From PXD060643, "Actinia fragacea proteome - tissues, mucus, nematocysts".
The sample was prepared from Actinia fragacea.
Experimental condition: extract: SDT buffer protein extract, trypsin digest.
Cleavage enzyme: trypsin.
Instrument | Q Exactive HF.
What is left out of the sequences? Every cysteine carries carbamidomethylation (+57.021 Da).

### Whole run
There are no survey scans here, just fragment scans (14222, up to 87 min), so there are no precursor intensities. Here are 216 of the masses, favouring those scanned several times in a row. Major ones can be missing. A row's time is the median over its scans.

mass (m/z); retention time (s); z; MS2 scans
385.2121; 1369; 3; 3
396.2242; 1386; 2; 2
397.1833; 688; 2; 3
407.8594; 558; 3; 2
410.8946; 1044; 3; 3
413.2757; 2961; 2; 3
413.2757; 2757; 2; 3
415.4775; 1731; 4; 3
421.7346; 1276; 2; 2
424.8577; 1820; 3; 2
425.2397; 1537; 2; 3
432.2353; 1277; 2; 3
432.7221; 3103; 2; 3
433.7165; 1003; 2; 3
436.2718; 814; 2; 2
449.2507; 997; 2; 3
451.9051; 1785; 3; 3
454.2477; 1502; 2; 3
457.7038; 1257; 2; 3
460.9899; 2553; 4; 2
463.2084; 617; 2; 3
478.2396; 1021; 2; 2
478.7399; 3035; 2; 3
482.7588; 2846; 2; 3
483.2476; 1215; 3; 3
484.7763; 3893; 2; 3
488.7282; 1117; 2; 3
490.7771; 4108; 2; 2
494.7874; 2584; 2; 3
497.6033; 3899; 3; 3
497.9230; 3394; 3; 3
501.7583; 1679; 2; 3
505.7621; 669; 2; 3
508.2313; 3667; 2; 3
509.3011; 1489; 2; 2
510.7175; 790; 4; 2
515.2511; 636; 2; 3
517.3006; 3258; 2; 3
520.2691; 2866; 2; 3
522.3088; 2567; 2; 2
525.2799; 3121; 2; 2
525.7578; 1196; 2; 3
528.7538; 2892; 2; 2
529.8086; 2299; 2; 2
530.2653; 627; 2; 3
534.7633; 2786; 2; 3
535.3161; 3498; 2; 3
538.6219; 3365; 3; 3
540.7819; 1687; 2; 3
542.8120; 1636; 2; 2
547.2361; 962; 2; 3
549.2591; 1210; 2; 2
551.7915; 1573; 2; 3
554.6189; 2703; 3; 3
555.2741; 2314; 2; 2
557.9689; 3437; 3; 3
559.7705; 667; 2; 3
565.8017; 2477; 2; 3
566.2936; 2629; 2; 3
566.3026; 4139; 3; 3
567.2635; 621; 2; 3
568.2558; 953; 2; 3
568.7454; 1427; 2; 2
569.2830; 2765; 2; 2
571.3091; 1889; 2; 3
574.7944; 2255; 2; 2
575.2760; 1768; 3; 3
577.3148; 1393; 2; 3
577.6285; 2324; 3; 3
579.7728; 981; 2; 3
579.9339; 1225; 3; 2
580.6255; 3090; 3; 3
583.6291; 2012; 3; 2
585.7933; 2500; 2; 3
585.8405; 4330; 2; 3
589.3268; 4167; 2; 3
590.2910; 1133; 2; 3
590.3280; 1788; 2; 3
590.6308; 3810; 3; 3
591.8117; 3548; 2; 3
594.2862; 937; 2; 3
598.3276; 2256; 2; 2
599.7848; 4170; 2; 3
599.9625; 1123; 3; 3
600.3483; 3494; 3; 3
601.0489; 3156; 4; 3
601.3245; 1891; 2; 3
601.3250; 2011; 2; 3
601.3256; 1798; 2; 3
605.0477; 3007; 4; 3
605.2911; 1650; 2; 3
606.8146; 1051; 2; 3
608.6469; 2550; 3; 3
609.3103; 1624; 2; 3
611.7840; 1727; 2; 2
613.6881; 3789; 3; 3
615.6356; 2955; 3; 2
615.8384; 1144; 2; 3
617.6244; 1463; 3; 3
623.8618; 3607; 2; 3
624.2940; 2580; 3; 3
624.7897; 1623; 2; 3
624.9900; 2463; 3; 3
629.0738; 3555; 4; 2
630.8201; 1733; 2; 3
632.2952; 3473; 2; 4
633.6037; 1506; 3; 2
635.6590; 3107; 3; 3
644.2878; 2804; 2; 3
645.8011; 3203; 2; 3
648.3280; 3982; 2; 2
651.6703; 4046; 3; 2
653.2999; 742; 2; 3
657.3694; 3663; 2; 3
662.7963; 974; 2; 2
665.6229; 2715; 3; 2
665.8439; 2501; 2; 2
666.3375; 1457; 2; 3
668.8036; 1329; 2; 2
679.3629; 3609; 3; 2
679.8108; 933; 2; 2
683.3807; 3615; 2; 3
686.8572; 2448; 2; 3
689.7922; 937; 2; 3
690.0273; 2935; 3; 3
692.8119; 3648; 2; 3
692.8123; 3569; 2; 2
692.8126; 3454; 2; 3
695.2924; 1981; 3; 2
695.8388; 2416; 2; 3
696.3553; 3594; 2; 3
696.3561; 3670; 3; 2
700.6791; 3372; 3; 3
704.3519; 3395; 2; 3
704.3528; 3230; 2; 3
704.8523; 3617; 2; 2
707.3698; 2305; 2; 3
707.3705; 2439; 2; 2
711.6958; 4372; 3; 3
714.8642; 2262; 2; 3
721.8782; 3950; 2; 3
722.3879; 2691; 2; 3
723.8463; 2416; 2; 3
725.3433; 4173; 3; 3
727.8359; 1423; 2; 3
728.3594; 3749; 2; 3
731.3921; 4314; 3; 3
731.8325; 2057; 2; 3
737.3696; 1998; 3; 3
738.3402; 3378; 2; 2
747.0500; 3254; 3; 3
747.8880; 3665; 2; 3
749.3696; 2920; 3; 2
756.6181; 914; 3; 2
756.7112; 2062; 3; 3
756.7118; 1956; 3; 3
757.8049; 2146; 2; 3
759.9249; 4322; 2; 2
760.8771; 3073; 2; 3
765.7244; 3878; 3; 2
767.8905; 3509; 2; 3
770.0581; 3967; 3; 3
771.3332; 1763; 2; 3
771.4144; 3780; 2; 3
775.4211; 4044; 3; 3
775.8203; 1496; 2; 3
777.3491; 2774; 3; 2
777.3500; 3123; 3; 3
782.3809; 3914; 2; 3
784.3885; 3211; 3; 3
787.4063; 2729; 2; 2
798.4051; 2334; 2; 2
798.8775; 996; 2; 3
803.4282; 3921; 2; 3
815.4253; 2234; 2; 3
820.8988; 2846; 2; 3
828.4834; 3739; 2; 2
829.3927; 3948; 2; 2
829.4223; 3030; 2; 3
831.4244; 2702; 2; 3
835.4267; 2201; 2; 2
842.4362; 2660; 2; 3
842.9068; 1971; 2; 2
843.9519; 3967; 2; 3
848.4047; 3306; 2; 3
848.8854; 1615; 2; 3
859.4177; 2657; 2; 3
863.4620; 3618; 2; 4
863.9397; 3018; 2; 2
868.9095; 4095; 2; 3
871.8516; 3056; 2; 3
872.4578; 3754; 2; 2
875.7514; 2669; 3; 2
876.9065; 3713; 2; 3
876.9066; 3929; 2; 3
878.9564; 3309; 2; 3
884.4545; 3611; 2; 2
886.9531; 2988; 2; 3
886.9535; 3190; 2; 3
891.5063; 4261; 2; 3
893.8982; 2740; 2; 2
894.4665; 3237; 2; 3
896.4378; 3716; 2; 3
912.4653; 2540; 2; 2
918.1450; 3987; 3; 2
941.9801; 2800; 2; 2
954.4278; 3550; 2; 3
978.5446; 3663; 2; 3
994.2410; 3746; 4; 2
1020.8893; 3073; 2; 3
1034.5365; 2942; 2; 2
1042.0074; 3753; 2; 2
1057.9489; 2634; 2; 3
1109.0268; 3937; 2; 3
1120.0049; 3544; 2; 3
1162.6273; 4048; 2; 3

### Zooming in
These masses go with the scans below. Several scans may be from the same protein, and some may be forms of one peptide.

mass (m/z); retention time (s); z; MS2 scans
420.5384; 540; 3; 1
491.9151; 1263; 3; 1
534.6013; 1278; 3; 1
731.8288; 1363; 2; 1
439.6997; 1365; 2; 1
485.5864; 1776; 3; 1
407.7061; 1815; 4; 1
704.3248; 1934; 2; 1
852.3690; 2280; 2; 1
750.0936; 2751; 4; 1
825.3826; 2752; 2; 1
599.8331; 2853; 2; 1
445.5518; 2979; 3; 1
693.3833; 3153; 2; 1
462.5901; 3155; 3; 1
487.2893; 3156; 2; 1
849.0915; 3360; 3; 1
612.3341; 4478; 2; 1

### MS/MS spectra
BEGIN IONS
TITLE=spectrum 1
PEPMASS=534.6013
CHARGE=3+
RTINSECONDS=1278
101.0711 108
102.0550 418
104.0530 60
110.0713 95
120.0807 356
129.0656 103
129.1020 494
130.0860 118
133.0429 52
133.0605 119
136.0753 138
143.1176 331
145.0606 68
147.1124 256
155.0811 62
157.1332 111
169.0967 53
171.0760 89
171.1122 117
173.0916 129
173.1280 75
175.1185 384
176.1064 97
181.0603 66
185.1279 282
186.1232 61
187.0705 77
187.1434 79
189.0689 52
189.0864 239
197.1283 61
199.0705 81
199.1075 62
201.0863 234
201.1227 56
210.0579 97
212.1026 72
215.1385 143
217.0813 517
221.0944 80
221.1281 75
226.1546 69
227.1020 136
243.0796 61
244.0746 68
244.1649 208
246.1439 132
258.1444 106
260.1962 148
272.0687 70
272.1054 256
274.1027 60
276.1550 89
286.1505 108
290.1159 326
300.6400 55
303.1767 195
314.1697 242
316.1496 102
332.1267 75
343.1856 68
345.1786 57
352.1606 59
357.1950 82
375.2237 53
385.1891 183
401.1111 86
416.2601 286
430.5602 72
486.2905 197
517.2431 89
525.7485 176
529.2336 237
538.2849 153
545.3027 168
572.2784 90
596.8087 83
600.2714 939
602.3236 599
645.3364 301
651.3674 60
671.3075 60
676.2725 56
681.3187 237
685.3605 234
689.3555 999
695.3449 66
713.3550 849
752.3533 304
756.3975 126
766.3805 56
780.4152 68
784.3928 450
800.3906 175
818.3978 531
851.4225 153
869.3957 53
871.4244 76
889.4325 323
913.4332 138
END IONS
Proposed sequence: QRDEALAESGELQR (0.99)
Explained peaks: y1 +R at 175.1185, y2 +Q at 303.1767, y3 +L at 416.2601, y4 +E at 545.3027, y5 +G at 602.3236, y6 +S at 689.3555, y6^2 at 345.1786, y7 +E at 818.3978, y8 +A at 889.4325, b4 at 529.2336, b5 +A at 600.2714, b5^2 at 300.6400, b6 +L at 713.3550, b7 +A at 784.3928, b8 +E at 913.4332, y2-NH3 at 286.1505, y7-H2O at 800.3906, y8-H2O at 871.4244, b6-H2O at 695.3449, b7-H2O at 766.3805, a1 at 101.0711, a5 at 572.2784, a6 at 685.3605, a7 at 756.3975, int ESG at 274.1027, int EAL at 314.1697, immonium E at 102.0550

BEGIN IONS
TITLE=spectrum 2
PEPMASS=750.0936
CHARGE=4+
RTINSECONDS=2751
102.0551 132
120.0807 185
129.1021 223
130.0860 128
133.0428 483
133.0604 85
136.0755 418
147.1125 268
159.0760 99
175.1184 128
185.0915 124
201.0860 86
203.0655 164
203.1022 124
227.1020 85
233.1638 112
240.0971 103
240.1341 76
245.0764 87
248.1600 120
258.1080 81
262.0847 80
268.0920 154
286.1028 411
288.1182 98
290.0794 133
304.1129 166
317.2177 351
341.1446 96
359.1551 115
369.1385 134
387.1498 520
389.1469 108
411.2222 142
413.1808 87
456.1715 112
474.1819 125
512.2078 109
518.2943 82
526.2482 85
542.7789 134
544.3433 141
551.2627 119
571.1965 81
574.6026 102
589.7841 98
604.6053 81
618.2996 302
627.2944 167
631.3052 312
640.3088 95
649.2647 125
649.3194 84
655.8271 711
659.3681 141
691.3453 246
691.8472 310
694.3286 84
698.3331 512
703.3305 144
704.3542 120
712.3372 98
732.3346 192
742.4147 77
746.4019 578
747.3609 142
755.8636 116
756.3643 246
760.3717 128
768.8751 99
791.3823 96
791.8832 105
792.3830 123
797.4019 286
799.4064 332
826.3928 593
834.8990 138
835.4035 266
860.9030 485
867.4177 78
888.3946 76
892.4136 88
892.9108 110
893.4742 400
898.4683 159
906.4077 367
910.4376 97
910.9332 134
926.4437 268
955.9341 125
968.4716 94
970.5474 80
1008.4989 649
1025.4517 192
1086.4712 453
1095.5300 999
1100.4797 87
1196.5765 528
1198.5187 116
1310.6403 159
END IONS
Proposed sequence: SASHEHPAAHPLSTLN[Deamidated]CVCEVATDYTK with an M+1 precursor (0.90)
Explained peaks: y1 +K at 147.1125, y2 +T at 248.1600, y3 +Y at 411.2222, y4 +D at 526.2482, y5 +T at 627.2944, y6 +A at 698.3331, y7 +V at 797.4019, y8 +E at 926.4437, y9 +C at 1086.4712, b2 +SA at 159.0760, b5 +SHE at 512.2078, b6 +H at 649.2647, b9 +PAA at 888.3946, b10 +H at 1025.4517, b12^2 +PL at 618.2996, b14^2 +ST at 712.3372, b15^2 +L at 768.8751, b16^2 +N[Deamidated] at 826.3928, b16^3 at 551.2627, b17^2 +C at 906.4077, b17^3 at 604.6053, b18^2 +V at 955.9341, b20^2 +CE at 1100.4797, y1-H2O at 129.1021, y1-NH3 at 130.0860, b14-H2O^2 at 703.3305, int PAA at 240.1341, int ATD at 288.1182, int LN[Deamidated]C at 389.1469, immonium E at 102.0551, immonium C(cam) at 133.0428, immonium Y at 136.0755

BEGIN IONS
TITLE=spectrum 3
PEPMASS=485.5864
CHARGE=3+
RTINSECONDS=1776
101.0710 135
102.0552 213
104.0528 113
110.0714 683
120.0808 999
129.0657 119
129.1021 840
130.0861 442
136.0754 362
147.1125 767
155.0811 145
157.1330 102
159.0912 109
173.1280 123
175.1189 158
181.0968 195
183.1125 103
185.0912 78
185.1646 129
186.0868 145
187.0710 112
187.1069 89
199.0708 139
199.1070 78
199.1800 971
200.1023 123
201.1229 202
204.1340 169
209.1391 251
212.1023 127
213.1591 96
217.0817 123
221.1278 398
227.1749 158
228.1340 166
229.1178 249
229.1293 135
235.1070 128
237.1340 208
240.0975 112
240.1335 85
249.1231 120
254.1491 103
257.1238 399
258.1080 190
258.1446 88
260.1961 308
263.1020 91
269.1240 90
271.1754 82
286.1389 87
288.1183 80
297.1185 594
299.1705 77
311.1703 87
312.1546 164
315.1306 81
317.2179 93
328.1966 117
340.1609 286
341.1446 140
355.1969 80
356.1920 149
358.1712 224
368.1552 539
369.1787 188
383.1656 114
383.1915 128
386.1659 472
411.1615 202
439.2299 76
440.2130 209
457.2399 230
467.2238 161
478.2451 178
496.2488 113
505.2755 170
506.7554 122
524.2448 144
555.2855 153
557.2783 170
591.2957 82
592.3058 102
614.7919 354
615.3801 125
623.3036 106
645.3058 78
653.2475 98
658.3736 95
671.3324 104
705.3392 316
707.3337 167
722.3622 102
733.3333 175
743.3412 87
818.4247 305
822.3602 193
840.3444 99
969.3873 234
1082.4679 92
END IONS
Proposed sequence: LIDTGHINSDEIK (0.99)
Explained peaks: y1 +K at 147.1125, y2 +I at 260.1961, y5 +SDE at 591.2957, y6 +N at 705.3392, y7 +I at 818.4247, y8^2 +H at 478.2451, y9^2 +G at 506.7554, y10^2 +T at 557.2783, y11^2 +D at 614.7919, y12^2 +I at 671.3324, b2 +LI at 227.1749, y1-H2O at 129.1021, y1-NH3 at 130.0861, a2 at 199.1800, int DTGH at 411.1615, immonium E at 102.0552, immonium H at 110.0714

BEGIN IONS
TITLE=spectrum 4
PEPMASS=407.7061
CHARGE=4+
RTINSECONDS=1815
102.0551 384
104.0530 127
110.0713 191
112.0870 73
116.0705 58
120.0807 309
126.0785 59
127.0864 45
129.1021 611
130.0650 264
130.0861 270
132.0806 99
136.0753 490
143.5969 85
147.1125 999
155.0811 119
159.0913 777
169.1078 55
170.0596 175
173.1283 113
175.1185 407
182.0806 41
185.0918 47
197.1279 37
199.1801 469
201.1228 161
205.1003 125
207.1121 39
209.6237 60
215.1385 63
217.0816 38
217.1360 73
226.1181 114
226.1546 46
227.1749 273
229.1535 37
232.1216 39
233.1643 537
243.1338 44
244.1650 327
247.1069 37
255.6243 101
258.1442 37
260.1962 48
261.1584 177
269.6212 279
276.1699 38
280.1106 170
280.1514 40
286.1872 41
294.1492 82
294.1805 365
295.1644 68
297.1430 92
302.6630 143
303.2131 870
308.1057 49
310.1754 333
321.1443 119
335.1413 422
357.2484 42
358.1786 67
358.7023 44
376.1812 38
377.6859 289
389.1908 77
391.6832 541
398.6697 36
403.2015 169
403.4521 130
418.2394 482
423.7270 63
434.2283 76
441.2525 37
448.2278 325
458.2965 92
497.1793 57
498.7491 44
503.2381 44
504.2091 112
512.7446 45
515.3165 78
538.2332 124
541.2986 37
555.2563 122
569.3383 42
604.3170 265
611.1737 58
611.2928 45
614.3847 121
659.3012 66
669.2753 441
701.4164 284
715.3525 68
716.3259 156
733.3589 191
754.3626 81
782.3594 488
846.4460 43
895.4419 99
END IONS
Proposed sequence: HRDEMLLEWDKR (0.99)
Explained peaks: y1 +R at 175.1185, y2 +K at 303.2131, y3 +D at 418.2394, y3^2 at 209.6237, y4 +W at 604.3170, y4^2 at 302.6630, y5 +E at 733.3589, y6 +L at 846.4460, y6^2 at 423.7270, b3^2 +HRD at 205.1003, b4 +E at 538.2332, b4^2 at 269.6212, b5 +M at 669.2753, b5^2 at 335.1413, b6 +L at 782.3594, b6^2 at 391.6832, b7 +L at 895.4419, b7^2 at 448.2278, b8^2 +E at 512.7446, y2-NH3 at 286.1872, y2-NH3^2 at 143.5969, y4-NH3^2 at 294.1492, y5-H2O at 715.3525, y5-H2O^2 at 358.1786, a6 at 754.3626, precursor-H2O^4 at 403.2015, precursor-NH3^4 at 403.4521, int LL-CO at 199.1801, int LE-CO at 215.1385, int LL at 227.1749, int LE at 243.1338, immonium E at 102.0551, immonium M at 104.0530, immonium H at 110.0713, immonium R-NH3 at 112.0870, immonium W at 159.0913

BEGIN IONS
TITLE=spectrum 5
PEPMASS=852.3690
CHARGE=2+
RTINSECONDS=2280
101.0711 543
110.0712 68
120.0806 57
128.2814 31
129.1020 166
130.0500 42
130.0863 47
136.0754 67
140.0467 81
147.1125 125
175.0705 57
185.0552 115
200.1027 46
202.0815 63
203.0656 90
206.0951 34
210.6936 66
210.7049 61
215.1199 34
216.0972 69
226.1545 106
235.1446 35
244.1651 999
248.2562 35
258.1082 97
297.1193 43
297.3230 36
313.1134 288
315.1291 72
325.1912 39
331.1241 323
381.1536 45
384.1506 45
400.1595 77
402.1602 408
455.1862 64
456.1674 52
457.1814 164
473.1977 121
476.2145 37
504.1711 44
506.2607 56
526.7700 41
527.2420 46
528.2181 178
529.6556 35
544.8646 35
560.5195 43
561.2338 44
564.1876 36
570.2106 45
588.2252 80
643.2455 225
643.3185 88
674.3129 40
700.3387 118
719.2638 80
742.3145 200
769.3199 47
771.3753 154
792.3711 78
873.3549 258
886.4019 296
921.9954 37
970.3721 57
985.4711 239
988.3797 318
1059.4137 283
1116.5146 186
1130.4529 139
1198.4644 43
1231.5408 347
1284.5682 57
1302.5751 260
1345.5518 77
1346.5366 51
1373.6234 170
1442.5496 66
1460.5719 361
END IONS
Proposed sequence: DSQAADMVDAGHFDPK (0.99)
Explained peaks: y1 +K at 147.1125, y2 +P at 244.1651, y4 +FD at 506.2607, y5 +H at 643.3185, y6 +G at 700.3387, y7 +A at 771.3753, y8 +D at 886.4019, y9 +V at 985.4711, y10 +M at 1116.5146, y11 +D at 1231.5408, y12 +A at 1302.5751, y13 +A at 1373.6234, b2 +DS at 203.0656, b3 +Q at 331.1241, b4 +A at 402.1602, b5 +A at 473.1977, b6 +D at 588.2252, b7 +M at 719.2638, b13 at 1345.5518, b14 +D at 1460.5719, y1-H2O at 129.1020, y1-NH3 at 130.0863, y2-H2O at 226.1545, y12-H2O at 1284.5682, b2-H2O at 185.0552, b3-H2O at 313.1134, b4-H2O at 384.1506, b5-H2O at 455.1862, b5-NH3 at 456.1674, b6-H2O at 570.2106, b14-H2O at 1442.5496, a2 at 175.0705, int QA at 200.1027, int SQ at 216.0972, int AAD at 258.1082, int DAGH at 381.1536, int HFD at 400.1595, int GHFD at 457.1814, immonium Q at 101.0711, immonium H at 110.0712, immonium F at 120.0806

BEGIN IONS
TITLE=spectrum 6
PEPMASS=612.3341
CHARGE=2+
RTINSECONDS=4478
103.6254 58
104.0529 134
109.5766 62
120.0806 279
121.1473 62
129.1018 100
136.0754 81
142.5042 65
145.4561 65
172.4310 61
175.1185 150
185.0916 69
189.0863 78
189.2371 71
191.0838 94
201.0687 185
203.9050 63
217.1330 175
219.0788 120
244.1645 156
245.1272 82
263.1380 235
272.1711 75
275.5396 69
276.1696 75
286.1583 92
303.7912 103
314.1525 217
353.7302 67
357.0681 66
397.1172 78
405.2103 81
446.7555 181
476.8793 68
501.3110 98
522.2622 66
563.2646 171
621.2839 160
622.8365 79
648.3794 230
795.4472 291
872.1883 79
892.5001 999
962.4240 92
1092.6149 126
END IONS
Proposed sequence: MSLPFFNVIR (0.99)
Explained peaks: y1 +R at 175.1185, y4 +NVI at 501.3110, y5 +F at 648.3794, y6 +F at 795.4472, y7 +P at 892.5001, y7^2 at 446.7555, y9 +SL at 1092.6149, b2 +MS at 219.0788, b2-H2O at 201.0687, b3-H2O at 314.1525, a2 at 191.0838, int PF-CO at 217.1330, int PF at 245.1272, immonium M at 104.0529, immonium F at 120.0806

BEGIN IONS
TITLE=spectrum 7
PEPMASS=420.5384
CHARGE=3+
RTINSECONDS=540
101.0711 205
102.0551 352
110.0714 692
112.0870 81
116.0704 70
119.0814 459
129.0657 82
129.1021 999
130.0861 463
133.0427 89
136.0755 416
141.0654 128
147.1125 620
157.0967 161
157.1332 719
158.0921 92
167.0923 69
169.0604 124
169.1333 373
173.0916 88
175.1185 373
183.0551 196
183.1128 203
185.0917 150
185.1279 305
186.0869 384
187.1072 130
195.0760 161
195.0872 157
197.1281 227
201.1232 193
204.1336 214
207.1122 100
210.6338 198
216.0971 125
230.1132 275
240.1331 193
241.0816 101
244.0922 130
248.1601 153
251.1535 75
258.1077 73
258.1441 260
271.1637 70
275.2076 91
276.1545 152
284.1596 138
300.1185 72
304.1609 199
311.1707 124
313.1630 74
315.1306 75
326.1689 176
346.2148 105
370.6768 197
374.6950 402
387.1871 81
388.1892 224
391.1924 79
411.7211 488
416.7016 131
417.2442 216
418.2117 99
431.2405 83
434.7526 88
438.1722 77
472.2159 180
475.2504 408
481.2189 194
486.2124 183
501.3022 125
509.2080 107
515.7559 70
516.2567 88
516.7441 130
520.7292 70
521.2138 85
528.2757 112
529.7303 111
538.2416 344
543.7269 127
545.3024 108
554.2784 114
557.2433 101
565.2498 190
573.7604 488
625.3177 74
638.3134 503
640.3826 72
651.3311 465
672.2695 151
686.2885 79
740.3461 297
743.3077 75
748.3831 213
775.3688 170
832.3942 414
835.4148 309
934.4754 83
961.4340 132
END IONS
Proposed sequence: no peptide assigned

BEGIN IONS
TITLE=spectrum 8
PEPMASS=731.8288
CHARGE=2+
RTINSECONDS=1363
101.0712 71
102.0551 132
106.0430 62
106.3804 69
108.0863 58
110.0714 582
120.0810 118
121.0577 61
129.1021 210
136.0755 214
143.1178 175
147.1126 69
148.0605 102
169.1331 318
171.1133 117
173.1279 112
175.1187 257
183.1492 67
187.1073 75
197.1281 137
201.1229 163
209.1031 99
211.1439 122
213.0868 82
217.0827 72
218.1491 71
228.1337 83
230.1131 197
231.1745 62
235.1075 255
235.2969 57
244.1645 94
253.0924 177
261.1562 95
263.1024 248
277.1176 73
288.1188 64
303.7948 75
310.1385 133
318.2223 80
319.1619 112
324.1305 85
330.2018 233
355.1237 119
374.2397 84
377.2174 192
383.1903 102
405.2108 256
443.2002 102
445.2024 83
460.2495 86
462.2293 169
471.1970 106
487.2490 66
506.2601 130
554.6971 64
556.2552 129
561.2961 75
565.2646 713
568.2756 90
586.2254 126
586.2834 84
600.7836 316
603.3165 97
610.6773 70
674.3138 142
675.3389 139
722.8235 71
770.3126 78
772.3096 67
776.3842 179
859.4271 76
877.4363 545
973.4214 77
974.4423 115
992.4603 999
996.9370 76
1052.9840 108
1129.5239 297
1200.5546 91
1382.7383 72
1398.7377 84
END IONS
Proposed sequence: DFAHDTTNVGTER (0.99)
Explained peaks: y1 +R at 175.1187, y3 +TE at 405.2108, y4 +G at 462.2293, y5 +V at 561.2961, y6 +N at 675.3389, y7 +T at 776.3842, y8 +T at 877.4363, y9 +D at 992.4603, y10 +H at 1129.5239, y10^2 at 565.2646, y11 +A at 1200.5546, y11^2 at 600.7836, y12^2 +F at 674.3138, b2 +DF at 263.1024, b4 +AH at 471.1970, b5 +D at 586.2254, y4-NH3 at 445.2024, y8-H2O at 859.4271, y9-H2O at 974.4423, y10-H2O^2 at 556.2552, b7-H2O at 770.3126, a2 at 235.1075, a4 at 443.2002, precursor-H2O^2 at 722.8235, int AH at 209.1031, int DT at 217.0827, int HD at 253.0924, int GTE at 288.1188, int AHD at 324.1305, immonium E at 102.0551, immonium H at 110.0714, immonium F at 120.0810

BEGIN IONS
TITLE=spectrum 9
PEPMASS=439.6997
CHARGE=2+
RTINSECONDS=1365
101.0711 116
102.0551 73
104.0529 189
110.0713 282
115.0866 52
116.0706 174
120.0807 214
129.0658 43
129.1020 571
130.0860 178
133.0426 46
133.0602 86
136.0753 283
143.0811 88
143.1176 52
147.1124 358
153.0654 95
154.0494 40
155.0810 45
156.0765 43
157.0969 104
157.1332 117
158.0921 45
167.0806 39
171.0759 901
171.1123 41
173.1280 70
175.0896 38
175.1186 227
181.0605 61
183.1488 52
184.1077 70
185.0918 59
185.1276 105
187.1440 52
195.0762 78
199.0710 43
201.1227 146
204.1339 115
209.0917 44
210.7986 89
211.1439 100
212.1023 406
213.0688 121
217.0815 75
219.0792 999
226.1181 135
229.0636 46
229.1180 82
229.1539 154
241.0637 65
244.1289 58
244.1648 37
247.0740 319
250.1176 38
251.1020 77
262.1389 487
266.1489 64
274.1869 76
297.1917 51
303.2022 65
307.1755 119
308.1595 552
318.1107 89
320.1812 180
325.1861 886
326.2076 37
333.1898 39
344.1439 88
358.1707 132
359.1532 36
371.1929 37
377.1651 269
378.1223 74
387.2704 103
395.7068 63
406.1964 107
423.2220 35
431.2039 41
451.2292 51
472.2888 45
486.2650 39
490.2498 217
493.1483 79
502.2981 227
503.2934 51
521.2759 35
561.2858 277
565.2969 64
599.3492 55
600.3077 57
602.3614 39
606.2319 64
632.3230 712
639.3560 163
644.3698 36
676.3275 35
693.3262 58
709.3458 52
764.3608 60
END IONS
Proposed sequence: DMAALDDK (0.99)
Explained peaks: y1 +K at 147.1124, y2 +D at 262.1389, y3 +D at 377.1651, y4 +L at 490.2498, y5 +A at 561.2858, y6 +A at 632.3230, b2 +DM at 247.0740, b3 +A at 318.1107, y1-H2O at 129.1020, y1-NH3 at 130.0860, y2-H2O at 244.1289, y3-H2O at 359.1532, b2-H2O at 229.0636, a2 at 219.0792, int LDD at 344.1439, int AALD at 371.1929, immonium M at 104.0529

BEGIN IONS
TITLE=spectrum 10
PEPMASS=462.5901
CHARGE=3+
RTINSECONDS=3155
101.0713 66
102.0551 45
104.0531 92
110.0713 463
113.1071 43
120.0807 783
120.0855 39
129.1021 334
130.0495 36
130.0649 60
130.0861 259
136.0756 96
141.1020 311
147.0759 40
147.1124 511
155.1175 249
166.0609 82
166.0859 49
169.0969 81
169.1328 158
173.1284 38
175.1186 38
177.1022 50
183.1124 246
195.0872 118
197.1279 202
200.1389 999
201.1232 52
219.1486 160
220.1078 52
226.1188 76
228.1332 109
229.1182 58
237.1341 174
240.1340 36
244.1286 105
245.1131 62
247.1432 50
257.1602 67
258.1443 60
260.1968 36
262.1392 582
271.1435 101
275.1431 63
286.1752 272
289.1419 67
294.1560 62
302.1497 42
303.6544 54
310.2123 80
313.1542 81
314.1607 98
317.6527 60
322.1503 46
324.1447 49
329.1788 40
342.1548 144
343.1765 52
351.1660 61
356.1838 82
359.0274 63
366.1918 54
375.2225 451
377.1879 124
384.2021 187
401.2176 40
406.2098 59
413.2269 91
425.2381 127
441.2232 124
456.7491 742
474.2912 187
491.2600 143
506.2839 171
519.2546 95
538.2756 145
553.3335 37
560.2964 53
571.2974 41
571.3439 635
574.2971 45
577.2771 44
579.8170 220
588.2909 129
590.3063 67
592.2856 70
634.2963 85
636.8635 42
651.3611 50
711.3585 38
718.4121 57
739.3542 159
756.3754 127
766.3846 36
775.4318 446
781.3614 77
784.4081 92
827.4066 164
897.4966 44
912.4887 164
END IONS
Proposed sequence: NIFVHGFPVIDK (0.99)
Explained peaks: y1 +K at 147.1124, y2 +D at 262.1392, y3 +I at 375.2225, y4 +V at 474.2912, y5 +P at 571.3439, y5^2 at 286.1752, y6 +F at 718.4121, y7 +G at 775.4318, y8^2 +H at 456.7491, y10^2 +FV at 579.8170, b2 +NI at 228.1332, y1-H2O at 129.1021, y1-NH3 at 130.0861, y2-H2O at 244.1286, y2-NH3 at 245.1131, y5-H2O at 553.3335, a2 at 200.1389, int PV-CO at 169.1328, int HG at 195.0872, int PV at 197.1279, int ID-CO at 201.1232, int FV-CO at 219.1486, int ID at 229.1182, int VH at 237.1341, int FV at 247.1432, int VHG at 294.1560, int GFP at 302.1497, int PVI at 310.2123, int HGF at 342.1548, int FVH at 384.2021, int GFPV at 401.2176, int PVID at 425.2381, int FVHG at 441.2232, immonium H at 110.0713, immonium F at 120.0807

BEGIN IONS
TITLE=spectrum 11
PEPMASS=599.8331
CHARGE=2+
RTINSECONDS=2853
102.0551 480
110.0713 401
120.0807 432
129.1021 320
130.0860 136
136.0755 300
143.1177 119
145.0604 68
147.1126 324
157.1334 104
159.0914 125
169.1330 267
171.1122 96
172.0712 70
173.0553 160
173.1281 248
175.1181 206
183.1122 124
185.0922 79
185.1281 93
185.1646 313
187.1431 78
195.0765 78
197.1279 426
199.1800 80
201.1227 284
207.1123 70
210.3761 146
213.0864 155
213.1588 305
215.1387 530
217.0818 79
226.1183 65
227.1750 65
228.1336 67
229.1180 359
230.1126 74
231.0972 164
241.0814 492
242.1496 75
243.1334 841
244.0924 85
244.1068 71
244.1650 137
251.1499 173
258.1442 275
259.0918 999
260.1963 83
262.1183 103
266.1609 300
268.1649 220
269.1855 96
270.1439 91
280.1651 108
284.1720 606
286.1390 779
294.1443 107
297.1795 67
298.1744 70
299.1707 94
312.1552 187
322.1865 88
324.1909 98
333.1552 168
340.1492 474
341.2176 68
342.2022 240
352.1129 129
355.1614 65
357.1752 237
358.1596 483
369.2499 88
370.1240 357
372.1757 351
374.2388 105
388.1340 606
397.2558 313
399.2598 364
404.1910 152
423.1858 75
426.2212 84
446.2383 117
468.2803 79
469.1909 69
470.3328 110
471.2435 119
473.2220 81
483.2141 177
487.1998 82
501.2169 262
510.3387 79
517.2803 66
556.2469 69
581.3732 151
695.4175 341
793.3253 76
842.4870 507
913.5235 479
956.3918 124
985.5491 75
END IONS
Proposed sequence: DGLAFNAIIHK (0.99)
Explained peaks: y1 +K at 147.1126, y2 +H at 284.1720, y3 +I at 397.2558, y4 +I at 510.3387, y5 +A at 581.3732, y6 +N at 695.4175, y7 +F at 842.4870, y8 +A at 913.5235, b2 +DG at 173.0553, b3 +L at 286.1390, b4 +A at 357.1752, y1-H2O at 129.1021, y1-NH3 at 130.0860, y2-H2O at 266.1609, a2 at 145.0604, a3 at 258.1442, int GLA at 242.1496, int NAI at 299.1707, int AFN at 333.1552, int AFNA at 404.1910, int LAFN at 446.2383, immonium H at 110.0713, immonium F at 120.0807

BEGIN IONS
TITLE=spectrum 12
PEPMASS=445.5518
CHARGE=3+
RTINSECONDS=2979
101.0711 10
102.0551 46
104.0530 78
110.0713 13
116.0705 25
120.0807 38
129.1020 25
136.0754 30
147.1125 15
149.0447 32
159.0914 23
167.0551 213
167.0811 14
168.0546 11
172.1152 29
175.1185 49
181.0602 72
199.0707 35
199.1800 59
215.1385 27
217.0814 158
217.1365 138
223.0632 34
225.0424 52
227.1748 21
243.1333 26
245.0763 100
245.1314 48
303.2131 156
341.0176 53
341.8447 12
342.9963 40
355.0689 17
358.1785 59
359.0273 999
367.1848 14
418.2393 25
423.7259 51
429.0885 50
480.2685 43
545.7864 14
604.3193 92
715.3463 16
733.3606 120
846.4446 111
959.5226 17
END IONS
Against scan 4, the neutral mass is about 293.16 Da lighter. Recurring here: that scan's y1, y2, y3, y4, y5, y6 and y6^2. Shifted by that mass: that scan's b4 to 245.0763 (b2 here).
Proposed sequence: DEMLLEWDKR (0.99)
Explained peaks: y1 +R at 175.1185, y2 +K at 303.2131, y3 +D at 418.2393, y4 +W at 604.3193, y5 +E at 733.3606, y5^2 at 367.1848, y6 +L at 846.4446, y6^2 at 423.7259, y7 +L at 959.5226, y7^2 at 480.2685, y8^2 +M at 545.7864, b2 +DE at 245.0763, y5-H2O at 715.3463, y5-H2O^2 at 358.1785, a2 at 217.0814, immonium E at 102.0551, immonium M at 104.0530, immonium W at 159.0914

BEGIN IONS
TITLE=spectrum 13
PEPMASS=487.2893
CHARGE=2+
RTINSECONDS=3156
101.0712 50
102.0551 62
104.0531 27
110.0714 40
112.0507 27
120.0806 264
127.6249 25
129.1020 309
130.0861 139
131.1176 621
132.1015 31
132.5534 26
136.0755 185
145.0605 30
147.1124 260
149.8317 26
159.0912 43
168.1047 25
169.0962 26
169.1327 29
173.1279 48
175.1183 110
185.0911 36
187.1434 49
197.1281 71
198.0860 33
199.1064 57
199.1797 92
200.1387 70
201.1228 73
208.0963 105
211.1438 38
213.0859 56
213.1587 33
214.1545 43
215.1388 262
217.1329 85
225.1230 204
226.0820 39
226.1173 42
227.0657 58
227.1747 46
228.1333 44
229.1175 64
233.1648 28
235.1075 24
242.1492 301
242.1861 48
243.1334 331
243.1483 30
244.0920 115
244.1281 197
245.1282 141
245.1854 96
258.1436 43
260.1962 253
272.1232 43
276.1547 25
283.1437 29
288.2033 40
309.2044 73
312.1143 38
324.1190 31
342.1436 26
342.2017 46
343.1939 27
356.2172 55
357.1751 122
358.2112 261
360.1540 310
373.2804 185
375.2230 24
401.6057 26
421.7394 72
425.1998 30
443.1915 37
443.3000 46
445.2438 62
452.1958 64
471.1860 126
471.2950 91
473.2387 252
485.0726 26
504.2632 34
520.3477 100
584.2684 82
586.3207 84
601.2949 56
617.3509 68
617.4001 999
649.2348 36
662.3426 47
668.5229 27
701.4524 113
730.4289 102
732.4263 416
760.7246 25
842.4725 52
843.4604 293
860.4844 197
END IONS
Proposed sequence: LQDPFLLK (0.99)
Explained peaks: y1 +K at 147.1124, y2 +L at 260.1962, y3 +L at 373.2804, y4 +F at 520.3477, y5 +P at 617.4001, y5^2 at 309.2044, y6 +D at 732.4263, y7 +Q at 860.4844, b2 +LQ at 242.1492, b3 +D at 357.1751, b5 +PF at 601.2949, y1-H2O at 129.1020, y1-NH3 at 130.0861, y2-H2O at 242.1861, y7-H2O at 842.4725, y7-NH3 at 843.4604, y7-H2O^2 at 421.7394, b2-NH3 at 225.1230, b5-NH3 at 584.2684, a2 at 214.1545, int DP-CO at 185.0911, int LL-CO at 199.1797, int DP at 213.0859, int PF-CO at 217.1329, int LL at 227.1747, int QD at 244.0920, int PF at 245.1282, int PFL at 358.2112, int DPF at 360.1540, int PFLL at 471.2950, int DPFL at 473.2387, immonium Q at 101.0712, immonium F at 120.0806

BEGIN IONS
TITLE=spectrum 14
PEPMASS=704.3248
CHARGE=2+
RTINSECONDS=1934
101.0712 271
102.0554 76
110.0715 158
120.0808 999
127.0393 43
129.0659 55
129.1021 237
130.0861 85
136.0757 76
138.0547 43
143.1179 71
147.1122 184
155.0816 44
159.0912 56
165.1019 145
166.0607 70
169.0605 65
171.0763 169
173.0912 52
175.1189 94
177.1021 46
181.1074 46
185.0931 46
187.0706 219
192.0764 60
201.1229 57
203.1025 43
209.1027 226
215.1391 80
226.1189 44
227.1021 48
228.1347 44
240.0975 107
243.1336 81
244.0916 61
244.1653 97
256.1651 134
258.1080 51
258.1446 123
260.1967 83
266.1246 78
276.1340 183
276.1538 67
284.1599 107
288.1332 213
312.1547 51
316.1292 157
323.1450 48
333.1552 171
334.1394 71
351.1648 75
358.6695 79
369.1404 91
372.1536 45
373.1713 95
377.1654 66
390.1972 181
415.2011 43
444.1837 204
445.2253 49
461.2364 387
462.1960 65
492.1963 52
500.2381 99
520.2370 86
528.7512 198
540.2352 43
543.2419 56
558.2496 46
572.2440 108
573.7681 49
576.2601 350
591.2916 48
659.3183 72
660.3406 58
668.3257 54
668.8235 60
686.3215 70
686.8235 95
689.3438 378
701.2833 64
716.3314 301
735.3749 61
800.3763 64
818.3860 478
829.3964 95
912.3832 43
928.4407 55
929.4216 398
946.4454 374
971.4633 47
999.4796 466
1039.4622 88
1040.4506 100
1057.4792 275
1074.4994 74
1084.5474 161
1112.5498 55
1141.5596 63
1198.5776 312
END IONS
Proposed sequence: EGFQQELDANEK (0.99)
Explained peaks: y1 +K at 147.1122, y2 +E at 276.1538, y3 +N at 390.1972, y4 +A at 461.2364, y5 +D at 576.2601, y6 +L at 689.3438, y7 +E at 818.3860, y8 +Q at 946.4454, y9 +Q at 1074.4994, b2 +EG at 187.0706, b3 +F at 334.1394, b4 +Q at 462.1960, y1-H2O at 129.1021, y1-NH3 at 130.0861, y2-H2O at 258.1446, y3-NH3 at 373.1713, y5-H2O at 558.2496, y7-H2O at 800.3763, y8-H2O at 928.4407, y8-NH3 at 929.4216, y9-NH3 at 1057.4792, y9-H2O^2 at 528.7512, b2-H2O at 169.0605, b3-H2O at 316.1292, b4-H2O at 444.1837, b5-H2O at 572.2440, b6-H2O at 701.2833, a1 at 102.0554, int EL-CO at 215.1391, int QE-H2O at 240.0975, int EL at 243.1336, int NE at 244.0916, int QE at 258.1080, int FQ at 276.1340, int GFQ at 333.1552, immonium Q at 101.0712, immonium F at 120.0808

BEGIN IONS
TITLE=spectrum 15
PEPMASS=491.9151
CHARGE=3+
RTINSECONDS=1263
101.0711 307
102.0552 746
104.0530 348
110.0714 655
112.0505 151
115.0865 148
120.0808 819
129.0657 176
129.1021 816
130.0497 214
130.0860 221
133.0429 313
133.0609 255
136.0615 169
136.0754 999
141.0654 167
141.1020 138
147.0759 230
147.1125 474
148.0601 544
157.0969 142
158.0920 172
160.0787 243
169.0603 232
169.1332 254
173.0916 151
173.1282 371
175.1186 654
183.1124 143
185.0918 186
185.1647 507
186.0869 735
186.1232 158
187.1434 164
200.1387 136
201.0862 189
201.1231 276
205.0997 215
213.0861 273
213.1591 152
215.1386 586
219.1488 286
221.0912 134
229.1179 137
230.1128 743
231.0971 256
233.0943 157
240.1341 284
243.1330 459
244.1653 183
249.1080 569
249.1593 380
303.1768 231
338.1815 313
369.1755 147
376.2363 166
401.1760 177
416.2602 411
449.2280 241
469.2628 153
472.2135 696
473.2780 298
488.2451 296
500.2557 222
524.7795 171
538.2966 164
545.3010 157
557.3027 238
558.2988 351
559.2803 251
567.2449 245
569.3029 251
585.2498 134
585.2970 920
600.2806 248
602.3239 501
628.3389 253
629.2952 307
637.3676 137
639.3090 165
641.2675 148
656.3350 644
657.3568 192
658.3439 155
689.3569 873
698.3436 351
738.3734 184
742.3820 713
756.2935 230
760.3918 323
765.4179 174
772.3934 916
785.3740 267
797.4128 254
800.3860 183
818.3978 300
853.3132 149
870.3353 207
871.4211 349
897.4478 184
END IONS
Against scan 1, this peptide measures about 128.06 Da lighter. Shared peaks include that scan's y1, y2, y3, y4, y5, y6 and y7. Shifted by that mass: scan 1's b4 to 401.1760 (b3 here), b5 to 472.2135 (b4 here), b6 to 585.2970 (b5 here), b7 to 656.3350 (b6 here), b8 to 785.3740 (b7 here).
Proposed sequence: RDEALAESGELQR (0.99)
Explained peaks: y1 +R at 175.1186, y2 +Q at 303.1768, y3 +L at 416.2602, y4 +E at 545.3010, y5 +G at 602.3239, y6 +S at 689.3569, y7 +E at 818.3978, b3 +RDE at 401.1760, b4 +A at 472.2135, b5 +L at 585.2970, b6 +A at 656.3350, b7 +E at 785.3740, y1-NH3 at 158.0920, y7-H2O at 800.3860, y8-H2O at 871.4211, b6-NH3 at 639.3090, a5 at 557.3027, a6 at 628.3389, immonium Q at 101.0711, immonium E at 102.0552

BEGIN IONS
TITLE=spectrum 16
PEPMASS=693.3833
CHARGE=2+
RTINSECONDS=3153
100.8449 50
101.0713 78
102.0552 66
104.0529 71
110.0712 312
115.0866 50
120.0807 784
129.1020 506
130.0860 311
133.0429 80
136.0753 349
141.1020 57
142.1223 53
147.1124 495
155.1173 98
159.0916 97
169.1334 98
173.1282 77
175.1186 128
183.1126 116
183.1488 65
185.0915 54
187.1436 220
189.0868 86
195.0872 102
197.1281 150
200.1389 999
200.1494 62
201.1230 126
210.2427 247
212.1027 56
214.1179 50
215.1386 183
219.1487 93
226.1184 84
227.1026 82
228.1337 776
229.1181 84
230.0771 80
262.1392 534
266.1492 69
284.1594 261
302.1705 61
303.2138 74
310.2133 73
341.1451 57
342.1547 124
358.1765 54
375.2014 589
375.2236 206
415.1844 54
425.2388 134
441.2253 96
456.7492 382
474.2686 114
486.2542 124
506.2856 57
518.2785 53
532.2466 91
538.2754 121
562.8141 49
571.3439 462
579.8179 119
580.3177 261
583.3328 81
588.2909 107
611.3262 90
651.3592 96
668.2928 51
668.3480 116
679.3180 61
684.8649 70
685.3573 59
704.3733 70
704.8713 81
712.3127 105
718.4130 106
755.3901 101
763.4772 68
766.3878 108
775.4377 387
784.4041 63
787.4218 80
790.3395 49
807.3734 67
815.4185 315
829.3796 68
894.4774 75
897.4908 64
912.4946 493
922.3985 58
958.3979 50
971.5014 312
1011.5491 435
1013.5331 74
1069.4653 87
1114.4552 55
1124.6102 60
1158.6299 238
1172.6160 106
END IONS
Same neutral mass as scan 10, at another charge and at about the same time. Shared peaks include that scan's y1, y2, y3, y5, y6, y7, y8^2 and y10^2.
Proposed sequence: NIFVHGFPVIDK (0.99)
Explained peaks: y1 +K at 147.1124, y2 +D at 262.1392, y3 +I at 375.2236, y5 +PV at 571.3439, y6 +F at 718.4130, y7 +G at 775.4377, y8 +H at 912.4946, y8^2 at 456.7492, y9^2 +V at 506.2856, y10 +F at 1158.6299, y10^2 at 579.8179, b2 +NI at 228.1337, b3 +F at 375.2014, b4 +V at 474.2686, b5 +H at 611.3262, b6 +G at 668.3480, b7 +F at 815.4185, b9 +PV at 1011.5491, b10^2 +I at 562.8141, y1-H2O at 129.1020, y1-NH3 at 130.0860, b3-NH3 at 358.1765, a2 at 200.1389, a5 at 583.3328, a7 at 787.4218, precursor-NH3^2 at 684.8649, int PV-CO at 169.1334, int HG at 195.0872, int PV at 197.1281, int ID-CO at 201.1230, int ID at 229.1181, int PVI at 310.2133, int HGF at 342.1547, int PVID at 425.2388, int FVHG at 441.2253, immonium H at 110.0712, immonium F at 120.0807

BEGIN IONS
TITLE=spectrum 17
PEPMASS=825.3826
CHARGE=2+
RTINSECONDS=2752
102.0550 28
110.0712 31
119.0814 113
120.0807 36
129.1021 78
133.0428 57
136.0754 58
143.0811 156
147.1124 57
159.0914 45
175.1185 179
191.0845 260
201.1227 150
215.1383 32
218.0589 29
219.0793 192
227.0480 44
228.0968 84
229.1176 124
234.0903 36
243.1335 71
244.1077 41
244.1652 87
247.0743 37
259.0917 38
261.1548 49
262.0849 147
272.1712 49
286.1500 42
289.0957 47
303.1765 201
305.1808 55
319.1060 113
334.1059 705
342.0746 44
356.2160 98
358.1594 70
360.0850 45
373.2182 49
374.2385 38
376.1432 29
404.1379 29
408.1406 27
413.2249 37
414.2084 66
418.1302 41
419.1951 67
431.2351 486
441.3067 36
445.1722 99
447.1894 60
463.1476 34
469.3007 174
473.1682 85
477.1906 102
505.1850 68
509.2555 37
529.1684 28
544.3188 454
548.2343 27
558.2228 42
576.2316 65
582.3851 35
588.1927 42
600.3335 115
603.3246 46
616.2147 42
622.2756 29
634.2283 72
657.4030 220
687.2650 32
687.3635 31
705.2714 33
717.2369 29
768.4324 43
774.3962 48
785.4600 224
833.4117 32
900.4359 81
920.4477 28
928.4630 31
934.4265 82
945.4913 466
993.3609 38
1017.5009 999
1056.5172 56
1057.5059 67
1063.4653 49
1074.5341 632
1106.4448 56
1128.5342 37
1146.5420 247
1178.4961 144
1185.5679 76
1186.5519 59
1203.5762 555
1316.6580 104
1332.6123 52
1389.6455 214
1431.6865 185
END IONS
Proposed sequence: SMDLEECQIIQQR (0.99)
Explained peaks: y1 +R at 175.1185, y2 +Q at 303.1765, y3 +Q at 431.2351, y4 +I at 544.3188, y5 +I at 657.4030, y6 +Q at 785.4600, y7 +C at 945.4913, y8 +E at 1074.5341, y9 +E at 1203.5762, y10 +L at 1316.6580, y11 +D at 1431.6865, b2 +SM at 219.0793, b3 +D at 334.1059, b4 +L at 447.1894, b5 +E at 576.2316, b6 +E at 705.2714, b8 +CQ at 993.3609, b9 +I at 1106.4448, y2-NH3 at 286.1500, y3-H2O at 413.2249, y3-NH3 at 414.2084, y6-NH3 at 768.4324, y7-NH3 at 928.4630, y8-H2O at 1056.5172, y8-NH3 at 1057.5059, y9-H2O at 1185.5679, y9-NH3 at 1186.5519, b5-H2O at 558.2228, b6-H2O at 687.2650, a2 at 191.0845, a4 at 419.1951, a5 at 548.2343, int DL-CO at 201.1227, int LE-CO at 215.1383, int DL at 229.1176, int LE at 243.1335, int MD at 247.0743, int EE at 259.0917, int CQ at 289.0957, int DLE at 358.1594, immonium E at 102.0550, immonium C(cam) at 133.0428

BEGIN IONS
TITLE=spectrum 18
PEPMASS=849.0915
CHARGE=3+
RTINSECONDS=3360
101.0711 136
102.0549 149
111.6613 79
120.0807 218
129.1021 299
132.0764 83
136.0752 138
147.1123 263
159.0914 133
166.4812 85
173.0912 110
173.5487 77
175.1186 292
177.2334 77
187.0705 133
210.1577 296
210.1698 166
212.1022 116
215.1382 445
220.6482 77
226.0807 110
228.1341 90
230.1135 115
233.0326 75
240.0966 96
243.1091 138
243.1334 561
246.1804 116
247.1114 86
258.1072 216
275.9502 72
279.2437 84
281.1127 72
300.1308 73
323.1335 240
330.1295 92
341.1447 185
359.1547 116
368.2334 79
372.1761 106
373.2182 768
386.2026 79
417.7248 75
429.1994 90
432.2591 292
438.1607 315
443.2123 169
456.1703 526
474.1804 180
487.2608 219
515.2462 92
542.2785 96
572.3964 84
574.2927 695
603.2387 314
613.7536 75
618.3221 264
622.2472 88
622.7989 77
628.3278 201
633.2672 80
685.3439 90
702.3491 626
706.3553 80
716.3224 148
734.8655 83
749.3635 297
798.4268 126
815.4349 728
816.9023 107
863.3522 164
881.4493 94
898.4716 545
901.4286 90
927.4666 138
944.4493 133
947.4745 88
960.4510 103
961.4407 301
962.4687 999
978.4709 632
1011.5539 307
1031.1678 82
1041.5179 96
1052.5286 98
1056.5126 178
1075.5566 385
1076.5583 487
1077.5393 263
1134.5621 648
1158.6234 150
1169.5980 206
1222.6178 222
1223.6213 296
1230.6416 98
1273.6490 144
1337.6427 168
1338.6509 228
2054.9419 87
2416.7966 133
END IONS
Proposed sequence: LEEAVKQEELNQGVQTMGEWVK (0.99)
Explained peaks: y1 +K at 147.1123, y2 +V at 246.1804, y3 +W at 432.2591, y5 +GE at 618.3221, y6 +M at 749.3635, y8 +QT at 978.4709, y9 +V at 1077.5393, y10 +G at 1134.5621, b2 +LE at 243.1334, b3 +E at 372.1761, b4 +A at 443.2123, b5 +V at 542.2785, b7 +KQ at 798.4268, b8 +E at 927.4666, b9 +E at 1056.5126, b10 +L at 1169.5980, b12^2 +NQ at 706.3553, b13^2 +G at 734.8655, y1-H2O at 129.1021, y8-H2O at 960.4510, y8-NH3 at 961.4407, a2 at 215.1382, int NQG at 300.1308, int EEA at 330.1295, int KQE at 386.2026, int EEAV at 429.1994, int KQEE at 515.2462, immonium Q at 101.0711, immonium E at 102.0549, immonium W at 159.0914

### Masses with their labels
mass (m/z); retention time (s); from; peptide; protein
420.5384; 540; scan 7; unknown; -
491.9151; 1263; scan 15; RDEALAESGELQR; Spectrin beta chain (A0A6P8HCV3)
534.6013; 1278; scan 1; QRDEALAESGELQR; Spectrin beta chain (A0A6P8HCV3)
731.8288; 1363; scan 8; DFAHDTTNVGTER; Spectrin beta chain (A0A6P8HCV3)
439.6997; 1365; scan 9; DMAALDDK; Spectrin beta chain (A0A6P8HCV3)
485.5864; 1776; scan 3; LIDTGHINSDEIK; Spectrin beta chain (A0A6P8HCV3)
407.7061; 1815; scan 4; HRDEMLLEWDKR; Spectrin beta chain (A0A6P8HCV3)
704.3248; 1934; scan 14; EGFQQELDANEK; Spectrin beta chain (A0A6P8HCV3)
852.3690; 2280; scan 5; DSQAADMVDAGHFDPK; Spectrin beta chain (A0A6P8HCV3)
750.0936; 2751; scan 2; SASHEHPAAHPLSTLN[Deamidated]CVCEVATDYTK with an M+1 precursor; Spectrin beta chain (A0A6P8HCV3)
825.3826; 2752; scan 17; SMDLEECQIIQQR; Spectrin beta chain (A0A6P8HCV3)
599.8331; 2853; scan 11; DGLAFNAIIHK; Spectrin beta chain (A0A6P8HCV3)
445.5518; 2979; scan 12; DEMLLEWDKR; Spectrin beta chain (A0A6P8HCV3)
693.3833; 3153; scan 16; NIFVHGFPVIDK; Uncharacterized protein LOC116290172 (A0A6P8H9A9)
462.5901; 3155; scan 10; NIFVHGFPVIDK; Uncharacterized protein LOC116290172 (A0A6P8H9A9)
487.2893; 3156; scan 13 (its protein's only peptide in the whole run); LQDPFLLK; Guanine nucleotide-binding protein subunit gamma (A0A6P8JEE8) (rests on one peptide)
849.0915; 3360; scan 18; LEEAVKQEELNQGVQTMGEWVK; Spectrin beta chain (A0A6P8HCV3)
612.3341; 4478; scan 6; MSLPFFNVIR; Uncharacterized protein LOC116290172 (A0A6P8H9A9)

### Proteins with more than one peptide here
- Scans 1, 2, 3, 4, 5, 8, 9, 11, 12, 14, 15, 17 and 18: 13 peptides of Spectrin beta chain (LOC116290061, A0A6P8HCV3, Actinia tenebrosa). These scans cover residues 241-251, 919-931, 933-944, 956-968, 1047-1054, 1098-1111, 1421-1442, 1485-1500, 1787-1799, 2043-2054 and 2267-2293 of its 2363 residues.
- Scans 6, 10 and 16: 2 peptides of Uncharacterized protein LOC116290172 (LOC116290172, A0A6P8H9A9, Actinia tenebrosa). These scans cover residues 229-240 and 306-315 of its 624 residues.